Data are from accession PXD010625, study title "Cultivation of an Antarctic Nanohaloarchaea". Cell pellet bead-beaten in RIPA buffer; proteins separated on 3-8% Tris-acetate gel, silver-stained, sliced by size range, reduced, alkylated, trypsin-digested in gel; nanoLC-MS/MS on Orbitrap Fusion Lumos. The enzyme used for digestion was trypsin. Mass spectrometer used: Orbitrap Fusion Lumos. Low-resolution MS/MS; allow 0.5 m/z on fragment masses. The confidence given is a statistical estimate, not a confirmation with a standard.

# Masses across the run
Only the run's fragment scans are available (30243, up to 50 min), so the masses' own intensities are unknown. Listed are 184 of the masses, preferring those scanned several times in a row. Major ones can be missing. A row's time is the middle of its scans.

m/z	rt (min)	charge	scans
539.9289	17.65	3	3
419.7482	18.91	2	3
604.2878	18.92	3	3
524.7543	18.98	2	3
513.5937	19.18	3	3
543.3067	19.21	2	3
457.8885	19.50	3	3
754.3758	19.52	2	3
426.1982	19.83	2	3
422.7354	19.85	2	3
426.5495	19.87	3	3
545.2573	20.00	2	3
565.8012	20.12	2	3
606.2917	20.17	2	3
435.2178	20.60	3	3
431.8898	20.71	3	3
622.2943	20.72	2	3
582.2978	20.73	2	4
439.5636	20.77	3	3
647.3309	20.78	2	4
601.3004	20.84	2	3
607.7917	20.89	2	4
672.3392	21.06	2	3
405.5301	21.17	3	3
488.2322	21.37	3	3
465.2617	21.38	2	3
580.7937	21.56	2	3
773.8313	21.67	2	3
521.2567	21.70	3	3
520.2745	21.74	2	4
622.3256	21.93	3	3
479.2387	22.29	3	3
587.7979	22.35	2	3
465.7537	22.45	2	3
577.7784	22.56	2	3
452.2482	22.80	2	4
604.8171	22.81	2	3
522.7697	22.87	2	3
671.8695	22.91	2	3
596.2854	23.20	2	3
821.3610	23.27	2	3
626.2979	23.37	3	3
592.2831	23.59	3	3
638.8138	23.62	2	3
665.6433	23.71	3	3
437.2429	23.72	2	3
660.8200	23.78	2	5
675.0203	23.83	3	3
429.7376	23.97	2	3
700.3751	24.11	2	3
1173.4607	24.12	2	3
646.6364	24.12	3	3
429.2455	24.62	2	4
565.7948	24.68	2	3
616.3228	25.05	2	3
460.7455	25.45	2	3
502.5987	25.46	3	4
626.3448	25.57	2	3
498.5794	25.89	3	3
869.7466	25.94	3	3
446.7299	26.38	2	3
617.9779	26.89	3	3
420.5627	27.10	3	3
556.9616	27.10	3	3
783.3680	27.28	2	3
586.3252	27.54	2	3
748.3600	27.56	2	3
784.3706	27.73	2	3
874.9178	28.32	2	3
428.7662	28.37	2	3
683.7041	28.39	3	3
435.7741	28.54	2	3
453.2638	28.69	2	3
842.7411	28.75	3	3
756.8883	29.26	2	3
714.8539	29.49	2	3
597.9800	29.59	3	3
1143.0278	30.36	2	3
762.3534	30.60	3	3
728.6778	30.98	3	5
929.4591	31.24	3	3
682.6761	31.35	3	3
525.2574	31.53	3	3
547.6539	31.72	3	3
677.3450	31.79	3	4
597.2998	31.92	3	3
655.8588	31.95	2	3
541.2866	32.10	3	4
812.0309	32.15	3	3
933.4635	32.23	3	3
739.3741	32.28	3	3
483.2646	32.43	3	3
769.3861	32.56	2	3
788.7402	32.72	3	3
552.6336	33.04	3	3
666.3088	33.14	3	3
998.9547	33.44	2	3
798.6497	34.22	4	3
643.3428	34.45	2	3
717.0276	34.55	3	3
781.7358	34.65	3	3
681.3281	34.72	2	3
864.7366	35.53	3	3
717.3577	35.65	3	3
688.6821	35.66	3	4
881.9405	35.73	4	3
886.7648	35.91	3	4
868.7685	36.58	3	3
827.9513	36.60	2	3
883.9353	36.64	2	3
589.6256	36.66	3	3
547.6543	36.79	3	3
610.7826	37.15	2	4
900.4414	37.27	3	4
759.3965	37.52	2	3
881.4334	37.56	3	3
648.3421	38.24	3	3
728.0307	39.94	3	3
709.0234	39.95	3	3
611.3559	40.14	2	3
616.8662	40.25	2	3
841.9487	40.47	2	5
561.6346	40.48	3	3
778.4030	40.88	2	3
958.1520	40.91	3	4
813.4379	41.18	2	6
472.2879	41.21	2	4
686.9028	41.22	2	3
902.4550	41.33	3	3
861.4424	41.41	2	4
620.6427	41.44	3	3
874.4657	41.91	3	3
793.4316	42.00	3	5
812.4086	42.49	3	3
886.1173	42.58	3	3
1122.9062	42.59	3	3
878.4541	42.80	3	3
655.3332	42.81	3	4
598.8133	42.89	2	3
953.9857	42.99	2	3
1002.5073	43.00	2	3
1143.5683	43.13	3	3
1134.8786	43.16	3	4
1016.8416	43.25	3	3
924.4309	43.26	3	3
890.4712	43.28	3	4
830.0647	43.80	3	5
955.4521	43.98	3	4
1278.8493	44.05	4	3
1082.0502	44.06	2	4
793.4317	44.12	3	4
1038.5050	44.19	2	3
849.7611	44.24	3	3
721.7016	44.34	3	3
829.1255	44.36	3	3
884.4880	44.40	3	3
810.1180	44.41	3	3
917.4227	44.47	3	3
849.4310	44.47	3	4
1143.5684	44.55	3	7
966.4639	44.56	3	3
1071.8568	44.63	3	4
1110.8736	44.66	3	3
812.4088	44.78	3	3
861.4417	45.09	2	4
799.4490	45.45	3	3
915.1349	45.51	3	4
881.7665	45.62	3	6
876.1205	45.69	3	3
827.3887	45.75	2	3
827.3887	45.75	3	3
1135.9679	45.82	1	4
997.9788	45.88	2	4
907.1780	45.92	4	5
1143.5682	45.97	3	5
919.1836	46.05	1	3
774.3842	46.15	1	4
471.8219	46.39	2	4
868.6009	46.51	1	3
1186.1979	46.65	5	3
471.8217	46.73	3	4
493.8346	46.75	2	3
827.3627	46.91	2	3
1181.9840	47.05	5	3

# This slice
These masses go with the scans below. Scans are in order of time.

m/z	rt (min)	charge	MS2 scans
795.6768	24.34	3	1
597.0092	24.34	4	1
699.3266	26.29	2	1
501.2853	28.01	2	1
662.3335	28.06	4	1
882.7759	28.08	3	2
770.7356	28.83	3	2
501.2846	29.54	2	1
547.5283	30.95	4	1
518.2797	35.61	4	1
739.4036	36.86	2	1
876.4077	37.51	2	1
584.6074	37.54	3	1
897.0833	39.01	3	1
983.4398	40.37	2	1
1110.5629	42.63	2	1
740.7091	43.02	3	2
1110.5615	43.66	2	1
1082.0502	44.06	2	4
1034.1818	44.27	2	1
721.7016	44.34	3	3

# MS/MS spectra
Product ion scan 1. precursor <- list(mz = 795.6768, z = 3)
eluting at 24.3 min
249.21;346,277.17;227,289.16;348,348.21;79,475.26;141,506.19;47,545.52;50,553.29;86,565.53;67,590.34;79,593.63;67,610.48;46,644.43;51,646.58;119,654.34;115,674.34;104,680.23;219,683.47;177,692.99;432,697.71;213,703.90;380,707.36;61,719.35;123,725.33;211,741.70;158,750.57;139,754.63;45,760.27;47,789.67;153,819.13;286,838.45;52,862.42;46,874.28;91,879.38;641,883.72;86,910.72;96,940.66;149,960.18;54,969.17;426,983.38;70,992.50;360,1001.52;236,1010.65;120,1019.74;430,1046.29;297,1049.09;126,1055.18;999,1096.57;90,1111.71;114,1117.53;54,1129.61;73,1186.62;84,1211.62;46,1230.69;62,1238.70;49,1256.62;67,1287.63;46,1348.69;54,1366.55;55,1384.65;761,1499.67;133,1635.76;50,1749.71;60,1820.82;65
Call: YLATGNEHDPTGHIC(+57.02)EDADNR
Conf.: almost certain
Interpreted peaks:
ion	m/z
y2 +NR	289.16
y4 +AD	475.26
y5 +D	590.34
y6 +E	719.35
y7 +C(+57.02)	879.38
y8 +I	992.50
y9 +H	1129.61
y9 2+	565.53
y10 +G	1186.62
y11 +T	1287.63
y11 2+	644.43
y12 +P	1384.65
y12 2+	692.99
y13 +D	1499.67
y13 2+	750.57
y14 2+ +H	819.13
y15 2+ +E	883.72
y16 2+ +N	940.66
y17 2+ +G	969.17
y17 3+	646.58
y18 2+ +T	1019.74
y18 3+	680.23
y19 2+ +A	1055.18
y19 3+	703.90
y20 2+ +L	1111.71
b2 +YL	277.17
b3 +A	348.21
b5 +TG	506.19
b9	1001.52
b12 +PTG	1256.62
b19 2+	1049.09
y7-NH3	862.42
y12-H2O	1366.55
y17-H2O 2+	960.18
y18-H2O 2+	1010.65
b9-H2O	983.38
a2	249.21
y18-H2O 3+ or y18-NH3 3+	674.34
b13 2+ or y19-H2O 3+	697.71
y20 3+ or y13-H2O 2+	741.70
p-H2O 3+	789.67

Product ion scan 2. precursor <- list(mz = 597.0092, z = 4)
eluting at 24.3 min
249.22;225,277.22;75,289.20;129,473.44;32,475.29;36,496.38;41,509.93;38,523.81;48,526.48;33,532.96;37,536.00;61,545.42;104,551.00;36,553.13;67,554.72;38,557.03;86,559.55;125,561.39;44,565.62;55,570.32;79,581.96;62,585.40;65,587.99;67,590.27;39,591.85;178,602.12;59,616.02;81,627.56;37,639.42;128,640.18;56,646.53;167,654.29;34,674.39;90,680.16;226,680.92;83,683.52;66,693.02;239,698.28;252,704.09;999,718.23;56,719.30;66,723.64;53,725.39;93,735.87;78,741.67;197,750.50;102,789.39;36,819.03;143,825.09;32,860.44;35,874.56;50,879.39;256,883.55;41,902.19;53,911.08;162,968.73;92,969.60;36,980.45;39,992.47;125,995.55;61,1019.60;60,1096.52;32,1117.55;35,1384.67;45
Same neutral mass as scan 1, in a different charge state and at about the same time. The peaks in common include scan 1's y13 2+, y14 2+, y15 2+, y17 2+, y17 3+, y18 2+, y18 3+ and y19 3+.
Call: YLATGNEHDPTGHIC(+57.02)EDADNR
Conf.: almost certain
Interpreted peaks:
ion	m/z
y2 +NR	289.20
y4 +AD	475.29
y5 +D	590.27
y6 +E	719.30
y7 +C(+57.02)	879.39
y8 +I	992.47
y12	1384.67
y12 2+	693.02
y13 2+ +D	750.50
y14 2+ +H	819.03
y15 2+ +E	883.55
y17 2+ +GN	968.73
y17 3+	646.53
y18 2+ +T	1019.60
y18 3+	680.16
y19 3+ +A	704.09
b2 +YL	277.22
a2	249.22
y20 3+ or y13-H2O 2+	741.67

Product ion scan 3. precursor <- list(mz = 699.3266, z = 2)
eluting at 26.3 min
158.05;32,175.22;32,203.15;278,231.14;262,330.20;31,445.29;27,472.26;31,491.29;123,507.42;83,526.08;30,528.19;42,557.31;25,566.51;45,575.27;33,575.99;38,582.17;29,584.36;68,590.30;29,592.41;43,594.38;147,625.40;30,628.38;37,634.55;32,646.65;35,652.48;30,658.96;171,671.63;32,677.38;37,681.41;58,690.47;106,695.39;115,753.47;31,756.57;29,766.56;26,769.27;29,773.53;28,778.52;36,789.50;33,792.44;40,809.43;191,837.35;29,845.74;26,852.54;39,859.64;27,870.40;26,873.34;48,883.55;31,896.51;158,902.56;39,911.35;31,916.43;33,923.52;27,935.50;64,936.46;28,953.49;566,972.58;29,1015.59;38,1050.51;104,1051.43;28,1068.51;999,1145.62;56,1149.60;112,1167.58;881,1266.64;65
Call: MVVDGSNTSGFQR
Conf.: almost certain
Interpreted peaks:
ion	m/z
y1 +R	175.22
y4 +GFQ	507.42
y5 +S	594.38
y6 +T	695.39
y7 +N	809.43
y8 +S	896.51
y9 +G	953.49
y10 +D	1068.51
y11 +V	1167.58
y11 2+	584.36
y12 +V	1266.64
b2 +MV	231.14
b3 +V	330.20
b4 +D	445.29
y1-NH3	158.05
y6-H2O	677.38
y7-NH3	792.44
y9-H2O	935.50
y10-H2O	1050.51
y11-H2O	1149.60
b9-H2O	873.34
a2	203.15
p-H2O 2+	690.47

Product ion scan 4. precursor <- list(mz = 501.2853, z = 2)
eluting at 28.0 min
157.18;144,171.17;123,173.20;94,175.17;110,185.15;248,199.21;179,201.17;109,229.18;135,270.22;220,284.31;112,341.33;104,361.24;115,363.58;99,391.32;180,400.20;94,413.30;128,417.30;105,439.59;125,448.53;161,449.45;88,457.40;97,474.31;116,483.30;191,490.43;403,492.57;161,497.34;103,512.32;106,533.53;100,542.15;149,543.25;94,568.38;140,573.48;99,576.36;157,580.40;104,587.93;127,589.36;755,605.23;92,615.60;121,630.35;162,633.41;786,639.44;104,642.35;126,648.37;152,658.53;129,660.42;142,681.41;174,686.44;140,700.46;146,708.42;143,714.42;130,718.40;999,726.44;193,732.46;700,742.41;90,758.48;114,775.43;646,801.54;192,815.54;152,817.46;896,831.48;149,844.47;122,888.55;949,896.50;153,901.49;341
Call: AVIEVDSIR
Conf.: almost certain
Interpreted peaks:
ion	m/z
y1 +R	175.17
y4 +DSI	490.43
y5 +V	589.36
y6 +E	718.40
y7 +I	831.48
b2 +AV	171.17
b3 +I	284.31
b4 +E	413.30
b5 +V	512.32
b7 +DS	714.42
y1-H2O	157.18
y2-H2O	270.22
p-H2O 2+	492.57

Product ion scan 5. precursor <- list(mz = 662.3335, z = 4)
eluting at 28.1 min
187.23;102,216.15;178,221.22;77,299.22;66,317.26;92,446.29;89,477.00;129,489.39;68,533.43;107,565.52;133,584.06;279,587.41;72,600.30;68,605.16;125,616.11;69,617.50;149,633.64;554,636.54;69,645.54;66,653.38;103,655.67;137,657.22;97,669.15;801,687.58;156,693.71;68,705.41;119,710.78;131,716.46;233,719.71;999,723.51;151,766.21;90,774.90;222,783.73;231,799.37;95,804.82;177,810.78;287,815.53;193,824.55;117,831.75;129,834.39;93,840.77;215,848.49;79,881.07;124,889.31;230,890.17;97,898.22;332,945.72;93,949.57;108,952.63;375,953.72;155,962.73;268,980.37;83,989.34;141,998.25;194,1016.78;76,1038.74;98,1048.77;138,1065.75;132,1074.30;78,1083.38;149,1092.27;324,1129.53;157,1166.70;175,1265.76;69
Call: SQTFSTAEDNQTAVTIHVVQGERK
Conf.: almost certain
Interpreted peaks:
ion	m/z
y4	489.39
y5 +Q	617.50
y6 +V	716.46
y7 +V	815.53
y8 +H	952.63
y8 2+	477.00
y9 +I	1065.75
y10 +T	1166.70
y10 2+	584.06
y11 +V	1265.76
y11 2+	633.64
y12 2+ +A	669.15
y13 2+ +T	719.71
y14 2+ +Q	783.73
y15 2+ +N	840.77
y16 2+ +D	898.22
y17 2+ +E	962.73
y18 2+ +A	998.25
y19 2+ +T	1048.77
y20 2+ +S	1092.27
b2 +SQ	216.15
b3 +T	317.26
b7	723.51
y5-NH3	600.30
b3-H2O	299.22
b4-H2O	446.29
b7-H2O	705.41
y9 2+ or b5-H2O	533.43
b8-H2O or b23 3+	834.39
y8 isotope	953.72

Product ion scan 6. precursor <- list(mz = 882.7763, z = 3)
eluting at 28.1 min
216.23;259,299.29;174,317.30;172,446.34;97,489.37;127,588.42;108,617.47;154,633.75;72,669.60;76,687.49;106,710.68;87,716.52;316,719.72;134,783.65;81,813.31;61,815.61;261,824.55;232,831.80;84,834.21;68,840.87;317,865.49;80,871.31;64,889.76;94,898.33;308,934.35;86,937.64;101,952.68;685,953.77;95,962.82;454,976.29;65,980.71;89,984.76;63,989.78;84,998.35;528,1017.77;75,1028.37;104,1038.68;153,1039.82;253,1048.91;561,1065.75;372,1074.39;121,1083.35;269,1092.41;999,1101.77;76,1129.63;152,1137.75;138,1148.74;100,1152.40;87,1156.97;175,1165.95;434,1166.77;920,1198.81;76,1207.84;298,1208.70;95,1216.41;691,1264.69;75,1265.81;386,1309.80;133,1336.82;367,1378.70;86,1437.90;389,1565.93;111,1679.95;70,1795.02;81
The same neutral mass as scan 5, in a different charge state and at about the same time. Recurring here: that scan's y13 2+, y14 2+, y15 2+, y16 2+, y17 2+, y18 2+, y19 2+ and y20 2+.
Call: SQTFSTAEDNQTAVTIHVVQGERK
Conf.: almost certain
Interpreted peaks:
ion	m/z
y4	489.37
y5 +Q	617.47
y6 +V	716.52
y7 +V	815.61
y8 +H	952.68
y9 +I	1065.75
y10 +T	1166.77
y11 +V	1265.81
y11 2+	633.75
y12 +A	1336.82
y13 +T	1437.90
y13 2+	719.72
y14 +Q	1565.93
y14 2+	783.65
y15 +N	1679.95
y15 2+	840.87
y16 +D	1795.02
y16 2+	898.33
y17 2+ +E	962.82
y18 2+ +A	998.35
y19 2+ +T	1048.91
y20 2+ +S	1092.41
y21 2+ +F	1165.95
y22 2+ +T	1216.41
b2 +SQ	216.23
b3 +T	317.30
b23 3+	834.21
y10-H2O	1148.74
y13-H2O 2+	710.68
y15-H2O 2+	831.80
y19-H2O 2+	1039.82
y20-H2O 2+	1083.35
b3-H2O	299.29
b4-H2O	446.34
a8	824.55
y8 isotope	953.77

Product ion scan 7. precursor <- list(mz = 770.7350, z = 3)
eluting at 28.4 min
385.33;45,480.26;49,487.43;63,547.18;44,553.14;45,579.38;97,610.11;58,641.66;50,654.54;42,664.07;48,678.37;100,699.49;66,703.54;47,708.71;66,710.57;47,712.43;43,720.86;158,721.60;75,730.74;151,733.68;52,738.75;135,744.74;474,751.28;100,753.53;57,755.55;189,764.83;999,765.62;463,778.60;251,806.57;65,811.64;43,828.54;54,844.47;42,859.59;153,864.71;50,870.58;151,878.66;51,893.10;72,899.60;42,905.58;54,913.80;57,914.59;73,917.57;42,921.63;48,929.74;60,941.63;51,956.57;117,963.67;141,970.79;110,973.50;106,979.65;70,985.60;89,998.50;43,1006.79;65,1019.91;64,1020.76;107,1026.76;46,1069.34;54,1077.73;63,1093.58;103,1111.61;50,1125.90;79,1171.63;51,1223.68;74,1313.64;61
Call: RLDREGIAYGGHDDTVALVPR
Conf.: almost certain
Interpreted peaks:
ion	m/z
y7	755.55
y8 +D	870.58
y9 +D	985.60
y18 2+	963.67
y20 2+ +LD	1077.73
b3 +RLD	385.33
b13 2+	720.86
b14 2+ +D	778.60
b16 2+ +TV	878.66
b18 2+ +AL	970.79
p-H2O 3+	764.83

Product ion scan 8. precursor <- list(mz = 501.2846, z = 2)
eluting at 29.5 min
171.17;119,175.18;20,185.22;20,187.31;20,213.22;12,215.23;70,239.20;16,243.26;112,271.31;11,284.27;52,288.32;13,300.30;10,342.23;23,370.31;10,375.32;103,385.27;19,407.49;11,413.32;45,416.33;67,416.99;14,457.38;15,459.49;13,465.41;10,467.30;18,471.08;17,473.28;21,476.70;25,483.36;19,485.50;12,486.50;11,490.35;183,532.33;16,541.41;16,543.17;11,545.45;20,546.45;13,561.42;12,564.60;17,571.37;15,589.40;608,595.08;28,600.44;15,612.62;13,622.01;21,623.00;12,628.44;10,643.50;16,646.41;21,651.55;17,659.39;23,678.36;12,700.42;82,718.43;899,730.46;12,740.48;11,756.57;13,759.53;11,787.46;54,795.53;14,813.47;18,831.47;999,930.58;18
Same precursor as scan 4, but 2 min later. Recurring here: that scan's b2, b3, b4, y4, y5, y6 and y7.
Call: AVIEVDSIR
Conf.: almost certain
Interpreted peaks:
ion	m/z
y3 +SIR	375.32
y4 +D	490.35
y5 +V	589.40
y6 +E	718.43
y7 +I	831.47
y7 2+	416.33
b2 +AV	171.17
b3 +I	284.27
b4 +E	413.32
y4-NH3	473.28
y6-H2O	700.42

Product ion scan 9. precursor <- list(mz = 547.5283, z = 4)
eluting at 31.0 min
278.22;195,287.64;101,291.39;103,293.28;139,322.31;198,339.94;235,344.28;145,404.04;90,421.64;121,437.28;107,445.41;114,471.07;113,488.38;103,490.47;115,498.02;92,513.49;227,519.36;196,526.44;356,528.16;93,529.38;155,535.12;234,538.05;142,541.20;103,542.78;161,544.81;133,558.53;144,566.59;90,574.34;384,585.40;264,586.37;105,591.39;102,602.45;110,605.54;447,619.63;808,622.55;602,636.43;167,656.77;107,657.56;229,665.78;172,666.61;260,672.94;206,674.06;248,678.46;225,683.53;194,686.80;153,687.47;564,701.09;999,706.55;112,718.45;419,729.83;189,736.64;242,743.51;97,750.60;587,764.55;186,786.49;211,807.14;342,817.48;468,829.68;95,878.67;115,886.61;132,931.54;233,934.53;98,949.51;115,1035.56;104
Call: RRPPQTEEGWYVLHDFR via the M+1 peak
Conf.: almost certain
Interpreted peaks:
ion	m/z
y2 +FR	322.31
y3 +D	437.28
y4 +H	574.34
y5 +L	687.47
y5 2+	344.28
y6 +V	786.49
y7 +Y	949.51
b8 2+	498.02
b9 2+ +G	526.44
b10 2+ +W	619.63
b11 2+ +Y	701.09
b12 2+ +V	750.60
b13 2+ +L	807.14
b15 3+ +HD	622.55
y7-H2O	931.54
b6-H2O	718.45

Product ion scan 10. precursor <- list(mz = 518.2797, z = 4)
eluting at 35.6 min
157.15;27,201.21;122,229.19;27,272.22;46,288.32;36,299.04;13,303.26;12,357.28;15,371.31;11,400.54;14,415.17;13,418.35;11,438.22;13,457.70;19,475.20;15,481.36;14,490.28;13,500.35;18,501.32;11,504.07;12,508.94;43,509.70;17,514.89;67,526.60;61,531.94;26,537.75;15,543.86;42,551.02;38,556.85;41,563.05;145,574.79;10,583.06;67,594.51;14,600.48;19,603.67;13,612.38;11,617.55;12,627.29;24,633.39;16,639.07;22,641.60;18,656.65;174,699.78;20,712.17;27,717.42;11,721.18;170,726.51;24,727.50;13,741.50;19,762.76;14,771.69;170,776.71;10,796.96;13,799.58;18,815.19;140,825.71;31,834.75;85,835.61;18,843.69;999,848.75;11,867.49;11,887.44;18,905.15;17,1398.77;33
Call: GVDIGSTEFLHDRLLELR
Conf.: almost certain
Interpreted peaks:
ion	m/z
y2 +LR	288.32
y8 2+	526.60
y9 2+ +L	583.06
y10 2+ +F	656.65
y11 2+ +E	721.18
y12 2+ +T	771.69
y12 3+	514.89
y13 2+ +S	815.19
y13 3+	543.86
y14 2+ +G	843.69
y14 3+	563.05
y16 3+ +DI	639.07
b3 +GVD	272.22
y11-H2O 2+	712.17
y14-H2O 2+	834.75

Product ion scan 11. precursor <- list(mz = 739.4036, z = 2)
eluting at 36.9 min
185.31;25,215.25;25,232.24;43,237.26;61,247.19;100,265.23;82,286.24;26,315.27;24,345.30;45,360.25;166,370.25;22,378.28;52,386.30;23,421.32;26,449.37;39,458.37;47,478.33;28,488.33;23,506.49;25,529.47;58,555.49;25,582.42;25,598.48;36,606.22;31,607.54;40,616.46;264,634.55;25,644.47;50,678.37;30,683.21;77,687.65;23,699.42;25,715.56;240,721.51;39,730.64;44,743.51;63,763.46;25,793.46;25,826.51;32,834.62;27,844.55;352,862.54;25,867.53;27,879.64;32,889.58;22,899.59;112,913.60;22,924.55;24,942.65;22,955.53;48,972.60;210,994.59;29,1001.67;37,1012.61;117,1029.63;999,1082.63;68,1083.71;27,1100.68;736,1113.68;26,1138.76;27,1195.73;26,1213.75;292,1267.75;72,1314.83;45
Call: YTLAGQEVSALLGR
Conf.: almost certain
Interpreted peaks:
ion	m/z
y2 +GR	232.24
y3 +L	345.30
y4 +L	458.37
y5 +A	529.47
y6 +S	616.46
y7 +V	715.56
y8 +E	844.55
y9 +Q	972.60
y10 +G	1029.63
y11 +A	1100.68
y12 +L	1213.75
y12 2+	607.54
y13 +T	1314.83
b2 +YT	265.23
b3 +L	378.28
b4 +A	449.37
b7 +GQE	763.46
b8 +V	862.54
y2-NH3	215.25
y8-H2O	826.51
y9-NH3	955.53
y10-NH3	1012.61
y11-H2O	1082.63
y12-H2O	1195.73
b2-H2O	247.19
b3-H2O	360.25
b5-H2O	488.33
a2	237.26
a4	421.32
a5	478.33

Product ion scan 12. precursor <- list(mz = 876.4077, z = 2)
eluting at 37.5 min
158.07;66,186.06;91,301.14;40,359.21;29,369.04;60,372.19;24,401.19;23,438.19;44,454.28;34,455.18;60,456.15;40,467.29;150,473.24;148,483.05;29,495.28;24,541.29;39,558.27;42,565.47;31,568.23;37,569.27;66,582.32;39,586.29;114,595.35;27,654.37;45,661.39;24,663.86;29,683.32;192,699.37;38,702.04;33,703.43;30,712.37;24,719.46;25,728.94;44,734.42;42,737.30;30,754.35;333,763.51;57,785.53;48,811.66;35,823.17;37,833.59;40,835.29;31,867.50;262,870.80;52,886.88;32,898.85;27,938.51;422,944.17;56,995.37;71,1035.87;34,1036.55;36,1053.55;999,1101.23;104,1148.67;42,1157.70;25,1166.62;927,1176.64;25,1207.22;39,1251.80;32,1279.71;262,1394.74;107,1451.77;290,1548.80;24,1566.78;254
Call: NADGDIIDALATDYER
Conf.: almost certain
Interpreted peaks:
ion	m/z
y3 +YER	467.29
y4 +D	582.32
y5 +T	683.32
y6 +A	754.35
y8 +AL	938.51
y9 +D	1053.55
y10 +I	1166.62
y11 +I	1279.71
y12 +D	1394.74
y13 +G	1451.77
y14 +D	1566.78
b2 +NA	186.06
b3 +D	301.14
b5 +GD	473.24
b6 +I	586.29
b7 +I	699.37
y6-NH3	737.30
y9-NH3	1036.55
y10-H2O	1148.67
y14-H2O	1548.80
b5-H2O	455.18
b6-H2O	568.23
b6-NH3	569.27
a6	558.27

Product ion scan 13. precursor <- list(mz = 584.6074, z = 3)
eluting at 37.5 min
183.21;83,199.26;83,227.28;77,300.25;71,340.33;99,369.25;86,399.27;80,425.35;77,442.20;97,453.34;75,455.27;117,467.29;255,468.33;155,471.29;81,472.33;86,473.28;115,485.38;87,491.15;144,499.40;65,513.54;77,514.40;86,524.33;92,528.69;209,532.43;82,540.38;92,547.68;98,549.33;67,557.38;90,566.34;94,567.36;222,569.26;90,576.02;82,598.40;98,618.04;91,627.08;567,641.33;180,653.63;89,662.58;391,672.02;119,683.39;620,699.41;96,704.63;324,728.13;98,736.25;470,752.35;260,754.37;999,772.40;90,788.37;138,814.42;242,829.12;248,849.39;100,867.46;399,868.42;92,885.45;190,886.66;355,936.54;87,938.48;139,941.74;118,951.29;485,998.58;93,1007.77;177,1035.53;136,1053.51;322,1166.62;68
The same neutral mass as scan 12, at another charge and at about the same time. The peaks in common include scan 12's b5, b7, y3, y5, y6, y8, y9 and y10.
Call: NADGDIIDALATDYER
Conf.: almost certain
Interpreted peaks:
ion	m/z
y3 +YER	467.29
y5 +TD	683.39
y6 +A	754.37
y7 +L	867.46
y8 +A	938.48
y9 +D	1053.51
y10 +I	1166.62
b5	473.28
b7 +II	699.41
b8 +D	814.42
b9 +A	885.45
b10 +L	998.58
y7-H2O 2+	425.35
y9-H2O	1035.53
b5-H2O	455.27
b6-NH3	569.26
y7 isotope	868.42

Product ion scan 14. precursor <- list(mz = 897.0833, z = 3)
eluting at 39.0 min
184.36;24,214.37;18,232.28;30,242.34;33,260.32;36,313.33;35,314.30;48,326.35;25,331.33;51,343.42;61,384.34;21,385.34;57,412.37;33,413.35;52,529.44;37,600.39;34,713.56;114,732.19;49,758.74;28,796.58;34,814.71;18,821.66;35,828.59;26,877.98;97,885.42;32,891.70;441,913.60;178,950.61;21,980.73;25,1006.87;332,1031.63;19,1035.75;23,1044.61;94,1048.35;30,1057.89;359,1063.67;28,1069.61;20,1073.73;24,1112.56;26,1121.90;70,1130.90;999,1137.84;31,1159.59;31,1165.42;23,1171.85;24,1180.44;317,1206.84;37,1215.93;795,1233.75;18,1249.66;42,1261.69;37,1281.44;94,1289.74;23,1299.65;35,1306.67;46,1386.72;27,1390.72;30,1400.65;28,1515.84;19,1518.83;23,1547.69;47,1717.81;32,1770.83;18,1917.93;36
Call: QMAVFTWAYERFDESDLAGEPAR
Conf.: almost certain
Interpreted peaks:
ion	m/z
y3 +PAR	343.42
y5 +GE	529.44
y6 +A	600.39
y7 +L	713.56
y8 +D	828.59
y10 +ES	1044.61
y11 +D	1159.59
y12 +F	1306.67
y13 2+ +R	732.19
y14 2+ +E	796.58
y15 2+ +Y	877.98
y16 2+ +A	913.60
y17 2+ +W	1006.87
y19 2+ +FT	1130.90
y20 2+ +V	1180.44
y21 2+ +A	1215.93
y22 2+ +M	1281.44
b2 +QM	260.32
b3 +A	331.33
y3-NH3	326.35
y12-NH3	1289.74
y21-H2O 2+	1206.84
b2-H2O	242.34
b3-H2O	313.33
b3-NH3	314.30
b4-H2O	412.37
b4-NH3	413.35
a2	232.28

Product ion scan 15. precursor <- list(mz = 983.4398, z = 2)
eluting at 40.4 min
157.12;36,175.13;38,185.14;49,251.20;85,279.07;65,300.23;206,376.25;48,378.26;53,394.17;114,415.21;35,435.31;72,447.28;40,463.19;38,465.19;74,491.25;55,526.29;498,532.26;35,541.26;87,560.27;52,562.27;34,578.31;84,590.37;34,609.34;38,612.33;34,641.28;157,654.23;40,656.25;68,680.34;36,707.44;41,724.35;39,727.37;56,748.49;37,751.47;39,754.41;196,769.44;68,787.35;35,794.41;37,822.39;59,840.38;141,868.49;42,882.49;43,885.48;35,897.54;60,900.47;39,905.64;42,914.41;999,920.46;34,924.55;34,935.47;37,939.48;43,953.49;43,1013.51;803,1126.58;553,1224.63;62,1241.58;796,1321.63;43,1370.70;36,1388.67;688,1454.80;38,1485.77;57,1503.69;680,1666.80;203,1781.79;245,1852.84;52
Call: LADYDFDLVC(+57.02)LDGYMR
Conf.: almost certain
Interpreted peaks:
ion	m/z
y1 +R	175.13
y4 +GYM	526.29
y5 +D	641.28
y6 +L	754.41
y7 +C(+57.02)	914.41
y8 +V	1013.51
y9 +L	1126.58
y10 +D	1241.58
y11 +F	1388.67
y12 +D	1503.69
y13 +Y	1666.80
y14 +D	1781.79
y15 +A	1852.84
b2 +LA	185.14
b3 +D	300.23
b4 +Y	463.19
b5 +D	578.31
b7 +FD	840.38
b8 +L	953.49
y7-NH3	897.54
y10-NH3	1224.63
y10-H2O 2+	612.33
y11-H2O	1370.70
y12-H2O	1485.77
y14-H2O 2+	882.49
b5-H2O	560.27
b6-H2O	707.44
b7-H2O	822.39
b8-H2O	935.47
a4	435.31

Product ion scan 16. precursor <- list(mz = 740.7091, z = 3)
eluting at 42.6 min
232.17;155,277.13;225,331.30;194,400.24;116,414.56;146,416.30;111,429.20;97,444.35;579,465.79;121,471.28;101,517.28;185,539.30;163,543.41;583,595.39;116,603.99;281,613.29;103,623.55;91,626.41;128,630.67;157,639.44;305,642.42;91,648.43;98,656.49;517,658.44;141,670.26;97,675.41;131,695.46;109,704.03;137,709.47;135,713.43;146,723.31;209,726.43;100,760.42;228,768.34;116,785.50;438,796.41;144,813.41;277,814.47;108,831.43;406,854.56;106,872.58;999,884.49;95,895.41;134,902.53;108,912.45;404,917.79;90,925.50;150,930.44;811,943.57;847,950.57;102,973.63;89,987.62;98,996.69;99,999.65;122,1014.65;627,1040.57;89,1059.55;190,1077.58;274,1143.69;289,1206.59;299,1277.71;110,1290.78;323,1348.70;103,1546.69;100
Call: SGTD(+57.02)VNEAVFEAASELVIVGR
Conf.: about even
Also possible: (+57.02)-SGTDVNEAVFEAASELVIVGR (less likely)
The site of the modification is ambiguous.
Interpreted peaks for the first candidate:
ion	m/z
y2 +GR	232.17
y3 +V	331.30
y4 +I	444.35
y5 +V	543.41
y6 +L	656.49
y7 +E	785.50
y8 +S	872.58
y9 +A	943.57
y10 +A	1014.65
y11 +E	1143.69
y12 +F	1290.78
y13 2+ +V	695.46
b5	517.28
b7 +NE	760.42
b8 +A	831.43
b9 +V	930.44
b10 +F	1077.58
b10 2+	539.30
b11 +E	1206.59
b11 2+	603.99
b12 +A	1277.71
b12 2+	639.44
b13 +A	1348.70
y8-H2O	854.56
y9-H2O	925.50
b4-H2O	400.24
b6-H2O	613.29
b8-H2O	813.41
b9-H2O	912.45
b10-H2O	1059.55
b14-H2O 2+	709.47
b15-H2O	1546.69
b8-H2O isotope	814.47

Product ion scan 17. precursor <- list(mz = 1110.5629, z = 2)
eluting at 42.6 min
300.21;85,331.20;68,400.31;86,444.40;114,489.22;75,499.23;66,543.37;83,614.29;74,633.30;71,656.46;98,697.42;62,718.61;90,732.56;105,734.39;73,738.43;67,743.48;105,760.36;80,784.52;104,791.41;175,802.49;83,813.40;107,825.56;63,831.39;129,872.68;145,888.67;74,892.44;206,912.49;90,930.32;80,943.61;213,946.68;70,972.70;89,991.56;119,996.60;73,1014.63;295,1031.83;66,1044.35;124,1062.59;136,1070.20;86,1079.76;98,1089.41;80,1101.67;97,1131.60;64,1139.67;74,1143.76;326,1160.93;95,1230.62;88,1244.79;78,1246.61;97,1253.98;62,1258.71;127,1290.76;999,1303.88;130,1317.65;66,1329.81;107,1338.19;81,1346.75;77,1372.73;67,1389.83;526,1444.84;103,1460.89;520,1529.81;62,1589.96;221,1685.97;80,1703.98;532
Call: SGTD(+57.02)VNEAVFEAASELVIVGR
Conf.: about even
Interpreted peaks:
ion	m/z
y3 +VGR	331.20
y4 +I	444.40
y5 +V	543.37
y6 +L	656.46
y8 +SE	872.68
y9 +A	943.61
y10 +A	1014.63
y11 +E	1143.76
y12 +F	1290.76
y13 +V	1389.83
y14 +A	1460.89
y15 +E	1589.96
y16 +N	1703.98
b7	760.36
b8 +A	831.39
y10-H2O	996.60
y13-NH3	1372.73
y16-H2O	1685.97
b4-H2O	400.31
b5-H2O	499.23
b6-NH3	614.29
b7-NH3	743.48
b8-H2O	813.40
b9-H2O	912.49
a5	489.22
p-H2O 2+	1101.67

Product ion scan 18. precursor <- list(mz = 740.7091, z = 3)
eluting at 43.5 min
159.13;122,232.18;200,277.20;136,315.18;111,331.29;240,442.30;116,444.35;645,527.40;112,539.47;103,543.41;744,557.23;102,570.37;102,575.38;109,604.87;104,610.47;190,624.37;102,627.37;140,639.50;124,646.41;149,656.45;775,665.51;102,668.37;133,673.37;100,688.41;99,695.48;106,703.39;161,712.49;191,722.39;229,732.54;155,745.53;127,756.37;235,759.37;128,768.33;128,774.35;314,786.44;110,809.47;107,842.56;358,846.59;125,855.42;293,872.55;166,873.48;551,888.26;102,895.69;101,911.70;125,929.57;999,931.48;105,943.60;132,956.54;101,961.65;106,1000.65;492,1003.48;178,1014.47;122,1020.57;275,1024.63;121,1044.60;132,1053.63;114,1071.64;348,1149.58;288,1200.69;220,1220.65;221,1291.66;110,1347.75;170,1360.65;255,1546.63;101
Call: SGTDVNEAVFEAASE(+57.02)LVIVGR
Conf.: highly likely
Interpreted peaks:
ion	m/z
y2 +GR	232.18
y3 +V	331.29
y4 +I	444.35
y5 +V	543.41
y6 +L	656.45
y7 +E(+57.02)	842.56
y8 +S	929.57
y9 +A	1000.65
y10 +A	1071.64
y11 +E	1200.69
y12 +F	1347.75
y14 2+ +AV	759.37
b7	703.39
b8 +A	774.35
b9 +V	873.48
b10 +F	1020.57
b11 +E	1149.58
b11 2+	575.38
b12 +A	1220.65
b13 +A	1291.66
b13 2+	646.41
y6-NH3	639.50
y10-H2O	1053.63
y10-H2O 2+	527.40
y12-H2O 2+	665.51
b5-H2O	442.30
b6-NH3	557.23
b8-H2O	756.37
b9-H2O	855.42
b10-NH3	1003.48
b14-H2O	1360.65

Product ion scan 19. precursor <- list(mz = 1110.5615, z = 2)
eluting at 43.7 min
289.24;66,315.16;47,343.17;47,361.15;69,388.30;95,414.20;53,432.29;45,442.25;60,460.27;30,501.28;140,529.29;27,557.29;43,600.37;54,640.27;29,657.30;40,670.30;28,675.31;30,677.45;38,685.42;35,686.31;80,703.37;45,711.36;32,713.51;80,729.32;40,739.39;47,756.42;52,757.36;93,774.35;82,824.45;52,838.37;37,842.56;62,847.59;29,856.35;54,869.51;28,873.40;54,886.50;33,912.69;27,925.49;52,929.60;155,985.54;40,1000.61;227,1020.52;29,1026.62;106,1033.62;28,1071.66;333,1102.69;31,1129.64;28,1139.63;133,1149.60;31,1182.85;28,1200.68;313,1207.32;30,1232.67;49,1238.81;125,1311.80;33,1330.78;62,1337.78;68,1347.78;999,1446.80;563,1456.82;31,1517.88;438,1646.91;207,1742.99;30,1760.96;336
Call: no confident match

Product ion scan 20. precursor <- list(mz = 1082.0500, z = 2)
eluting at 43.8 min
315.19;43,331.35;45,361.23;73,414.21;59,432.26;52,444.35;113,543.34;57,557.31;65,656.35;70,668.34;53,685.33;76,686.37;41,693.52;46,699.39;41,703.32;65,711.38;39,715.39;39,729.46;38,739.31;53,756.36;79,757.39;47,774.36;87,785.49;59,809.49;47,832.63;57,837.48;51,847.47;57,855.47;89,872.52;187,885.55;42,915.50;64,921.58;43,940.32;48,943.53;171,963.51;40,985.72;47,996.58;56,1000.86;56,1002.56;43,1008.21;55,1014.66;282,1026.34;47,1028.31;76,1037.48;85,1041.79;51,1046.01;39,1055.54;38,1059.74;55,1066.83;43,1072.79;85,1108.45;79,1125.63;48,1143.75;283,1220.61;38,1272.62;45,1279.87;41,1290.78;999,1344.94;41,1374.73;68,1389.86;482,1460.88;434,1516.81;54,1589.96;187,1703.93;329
Compared with scan 18, the neutral mass is about 57.02 Da lighter. The peaks in common include that scan's b7, b8, b12, y3, y4, y5 and y6. Moved by the same mass: scan 18's y7 to 785.49, y8 to 872.52, y9 to 943.53, y10 to 1014.66, y11 to 1143.75.
Call: SGTDVNEAVFEAASELVIVGR
Conf.: almost certain
Interpreted peaks:
ion	m/z
y3 +VGR	331.35
y4 +I	444.35
y5 +V	543.34
y6 +L	656.35
y7 +E	785.49
y8 +S	872.52
y9 +A	943.53
y10 +A	1014.66
y11 +E	1143.75
y12 +F	1290.78
y13 +V	1389.86
y14 +A	1460.88
y15 +E	1589.96
y16 +N	1703.93
b4	361.23
b7 +VNE	703.32
b8 +A	774.36
b12	1220.61
y10-H2O	996.58
y11-H2O	1125.63
b6-NH3	557.31
b7-H2O	685.33
b8-H2O	756.36
b9-H2O	855.47
b10-H2O	1002.56
a5	432.26
p-H2O 2+	1072.79

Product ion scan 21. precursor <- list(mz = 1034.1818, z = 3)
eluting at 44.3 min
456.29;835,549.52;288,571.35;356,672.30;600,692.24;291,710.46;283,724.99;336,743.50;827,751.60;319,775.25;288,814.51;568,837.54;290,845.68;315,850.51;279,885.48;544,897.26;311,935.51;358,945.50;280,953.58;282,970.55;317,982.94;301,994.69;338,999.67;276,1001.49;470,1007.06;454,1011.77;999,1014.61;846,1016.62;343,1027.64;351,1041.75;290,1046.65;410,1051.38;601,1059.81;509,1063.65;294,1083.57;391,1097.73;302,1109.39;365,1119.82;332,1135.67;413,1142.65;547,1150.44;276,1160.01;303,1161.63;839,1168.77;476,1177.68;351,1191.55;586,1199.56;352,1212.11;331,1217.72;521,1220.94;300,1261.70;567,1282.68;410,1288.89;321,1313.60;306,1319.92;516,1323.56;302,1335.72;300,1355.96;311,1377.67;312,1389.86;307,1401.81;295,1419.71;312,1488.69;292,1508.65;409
Call: IYLEGGSGGVSGGTLASFGEVFEAAATDPLAR via the M+1 peak
Conf.: highly likely
Interpreted peaks:
ion	m/z
y4	456.29
y5 +D	571.35
y6 +T	672.30
y7 +A	743.50
y8 +A	814.51
y9 +A	885.48
y10 +E	1014.61
y11 +F	1161.63
y13 +EV	1389.86
y29 2+	1355.96
b16	1419.71
b16 2+	710.46
b16-H2O	1401.81
b17-H2O	1488.69

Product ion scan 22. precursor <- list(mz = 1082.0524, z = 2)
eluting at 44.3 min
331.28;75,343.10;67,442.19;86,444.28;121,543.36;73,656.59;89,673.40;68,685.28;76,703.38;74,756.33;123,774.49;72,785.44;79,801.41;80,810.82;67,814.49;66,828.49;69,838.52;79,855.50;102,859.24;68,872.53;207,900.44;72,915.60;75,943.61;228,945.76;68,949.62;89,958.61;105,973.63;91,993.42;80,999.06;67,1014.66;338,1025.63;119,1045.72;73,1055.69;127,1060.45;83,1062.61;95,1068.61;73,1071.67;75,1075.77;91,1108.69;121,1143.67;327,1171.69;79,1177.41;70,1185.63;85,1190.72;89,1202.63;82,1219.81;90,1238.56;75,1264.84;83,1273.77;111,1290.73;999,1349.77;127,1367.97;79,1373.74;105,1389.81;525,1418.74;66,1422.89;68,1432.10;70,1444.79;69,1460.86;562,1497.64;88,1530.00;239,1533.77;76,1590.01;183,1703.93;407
The same precursor as scan 20 and at about the same time. Recurring here: that scan's y9, y10, y11, y12, y13, y14, y15 and y16.
Call: SGTDVNEAVFEAASELVIVGR
Conf.: almost certain
Interpreted peaks:
ion	m/z
y3 +VGR	331.28
y4 +I	444.28
y5 +V	543.36
y6 +L	656.59
y7 +E	785.44
y8 +S	872.53
y9 +A	943.61
y10 +A	1014.66
y11 +E	1143.67
y12 +F	1290.73
y13 +V	1389.81
y14 +A	1460.86
y15 +E	1590.01
y16 +N	1703.93
b7	703.38
b8 +A	774.49
b4-H2O	343.10
b5-H2O	442.19
b7-H2O	685.28
b8-H2O	756.33
b12-H2O	1202.63
y8-NH3 or b9-H2O	855.50

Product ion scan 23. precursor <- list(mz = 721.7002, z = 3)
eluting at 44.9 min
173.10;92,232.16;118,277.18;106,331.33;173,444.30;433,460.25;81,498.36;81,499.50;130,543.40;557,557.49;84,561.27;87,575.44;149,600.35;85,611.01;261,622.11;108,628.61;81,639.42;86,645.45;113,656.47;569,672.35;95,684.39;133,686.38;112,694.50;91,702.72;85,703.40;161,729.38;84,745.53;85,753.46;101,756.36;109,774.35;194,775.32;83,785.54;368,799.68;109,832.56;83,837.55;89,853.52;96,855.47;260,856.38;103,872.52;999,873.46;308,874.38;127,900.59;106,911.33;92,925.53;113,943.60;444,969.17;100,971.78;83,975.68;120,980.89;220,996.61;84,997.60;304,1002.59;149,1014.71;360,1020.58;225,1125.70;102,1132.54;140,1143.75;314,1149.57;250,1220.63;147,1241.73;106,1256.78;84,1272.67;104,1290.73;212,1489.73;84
Same neutral mass as scan 20, in a different charge state. Shared peaks include that scan's y5, y6, y7, y8, y9, y10, y11 and y12.
Call: SGTDVNEAVFEAASELVIVGR
Conf.: almost certain
Interpreted peaks:
ion	m/z
y2 +GR	232.16
y3 +V	331.33
y4 +I	444.30
y5 +V	543.40
y6 +L	656.47
y7 +E	785.54
y8 +S	872.52
y9 +A	943.60
y10 +A	1014.71
y11 +E	1143.75
y12 +F	1290.73
b5	460.25
b7 +NE	703.40
b8 +A	774.35
b10 +VF	1020.58
b11 +E	1149.57
b11 2+	575.44
b12 +A	1220.63
b12 2+	611.01
y10-H2O	996.61
y10-NH3	997.60
y11-H2O	1125.70
b8-H2O	756.36
b9-H2O	855.47
b11-NH3	1132.54
b15-H2O	1489.73
b15-H2O 2+	745.53
b7-NH3 or y13-H2O 2+	686.38
b8 isotope	775.32

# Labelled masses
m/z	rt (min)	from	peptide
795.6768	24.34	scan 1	YLATGNEHDPTGHIC(+57.02)EDADNR
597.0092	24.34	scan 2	YLATGNEHDPTGHIC(+57.02)EDADNR
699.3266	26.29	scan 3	MVVDGSNTSGFQR
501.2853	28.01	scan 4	AVIEVDSIR
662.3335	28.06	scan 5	SQTFSTAEDNQTAVTIHVVQGERK
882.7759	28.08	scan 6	SQTFSTAEDNQTAVTIHVVQGERK
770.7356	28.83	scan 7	RLDREGIAYGGHDDTVALVPR
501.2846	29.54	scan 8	AVIEVDSIR
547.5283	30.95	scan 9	RRPPQTEEGWYVLHDFR via the M+1 peak
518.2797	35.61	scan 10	GVDIGSTEFLHDRLLELR
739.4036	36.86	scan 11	YTLAGQEVSALLGR
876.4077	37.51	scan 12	NADGDIIDALATDYER
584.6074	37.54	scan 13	NADGDIIDALATDYER
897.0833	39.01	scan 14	QMAVFTWAYERFDESDLAGEPAR
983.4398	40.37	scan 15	LADYDFDLVC(+57.02)LDGYMR
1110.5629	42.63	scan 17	SGTD(+57.02)VNEAVFEAASELVIVGR (uncertain)
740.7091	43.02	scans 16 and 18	SGTDVNEAVFEAASE(+57.02)LVIVGR
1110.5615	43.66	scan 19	unknown
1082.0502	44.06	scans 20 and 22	SGTDVNEAVFEAASELVIVGR
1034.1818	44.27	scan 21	IYLEGGSGGVSGGTLASFGEVFEAAATDPLAR via the M+1 peak
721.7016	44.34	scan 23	SGTDVNEAVFEAASELVIVGR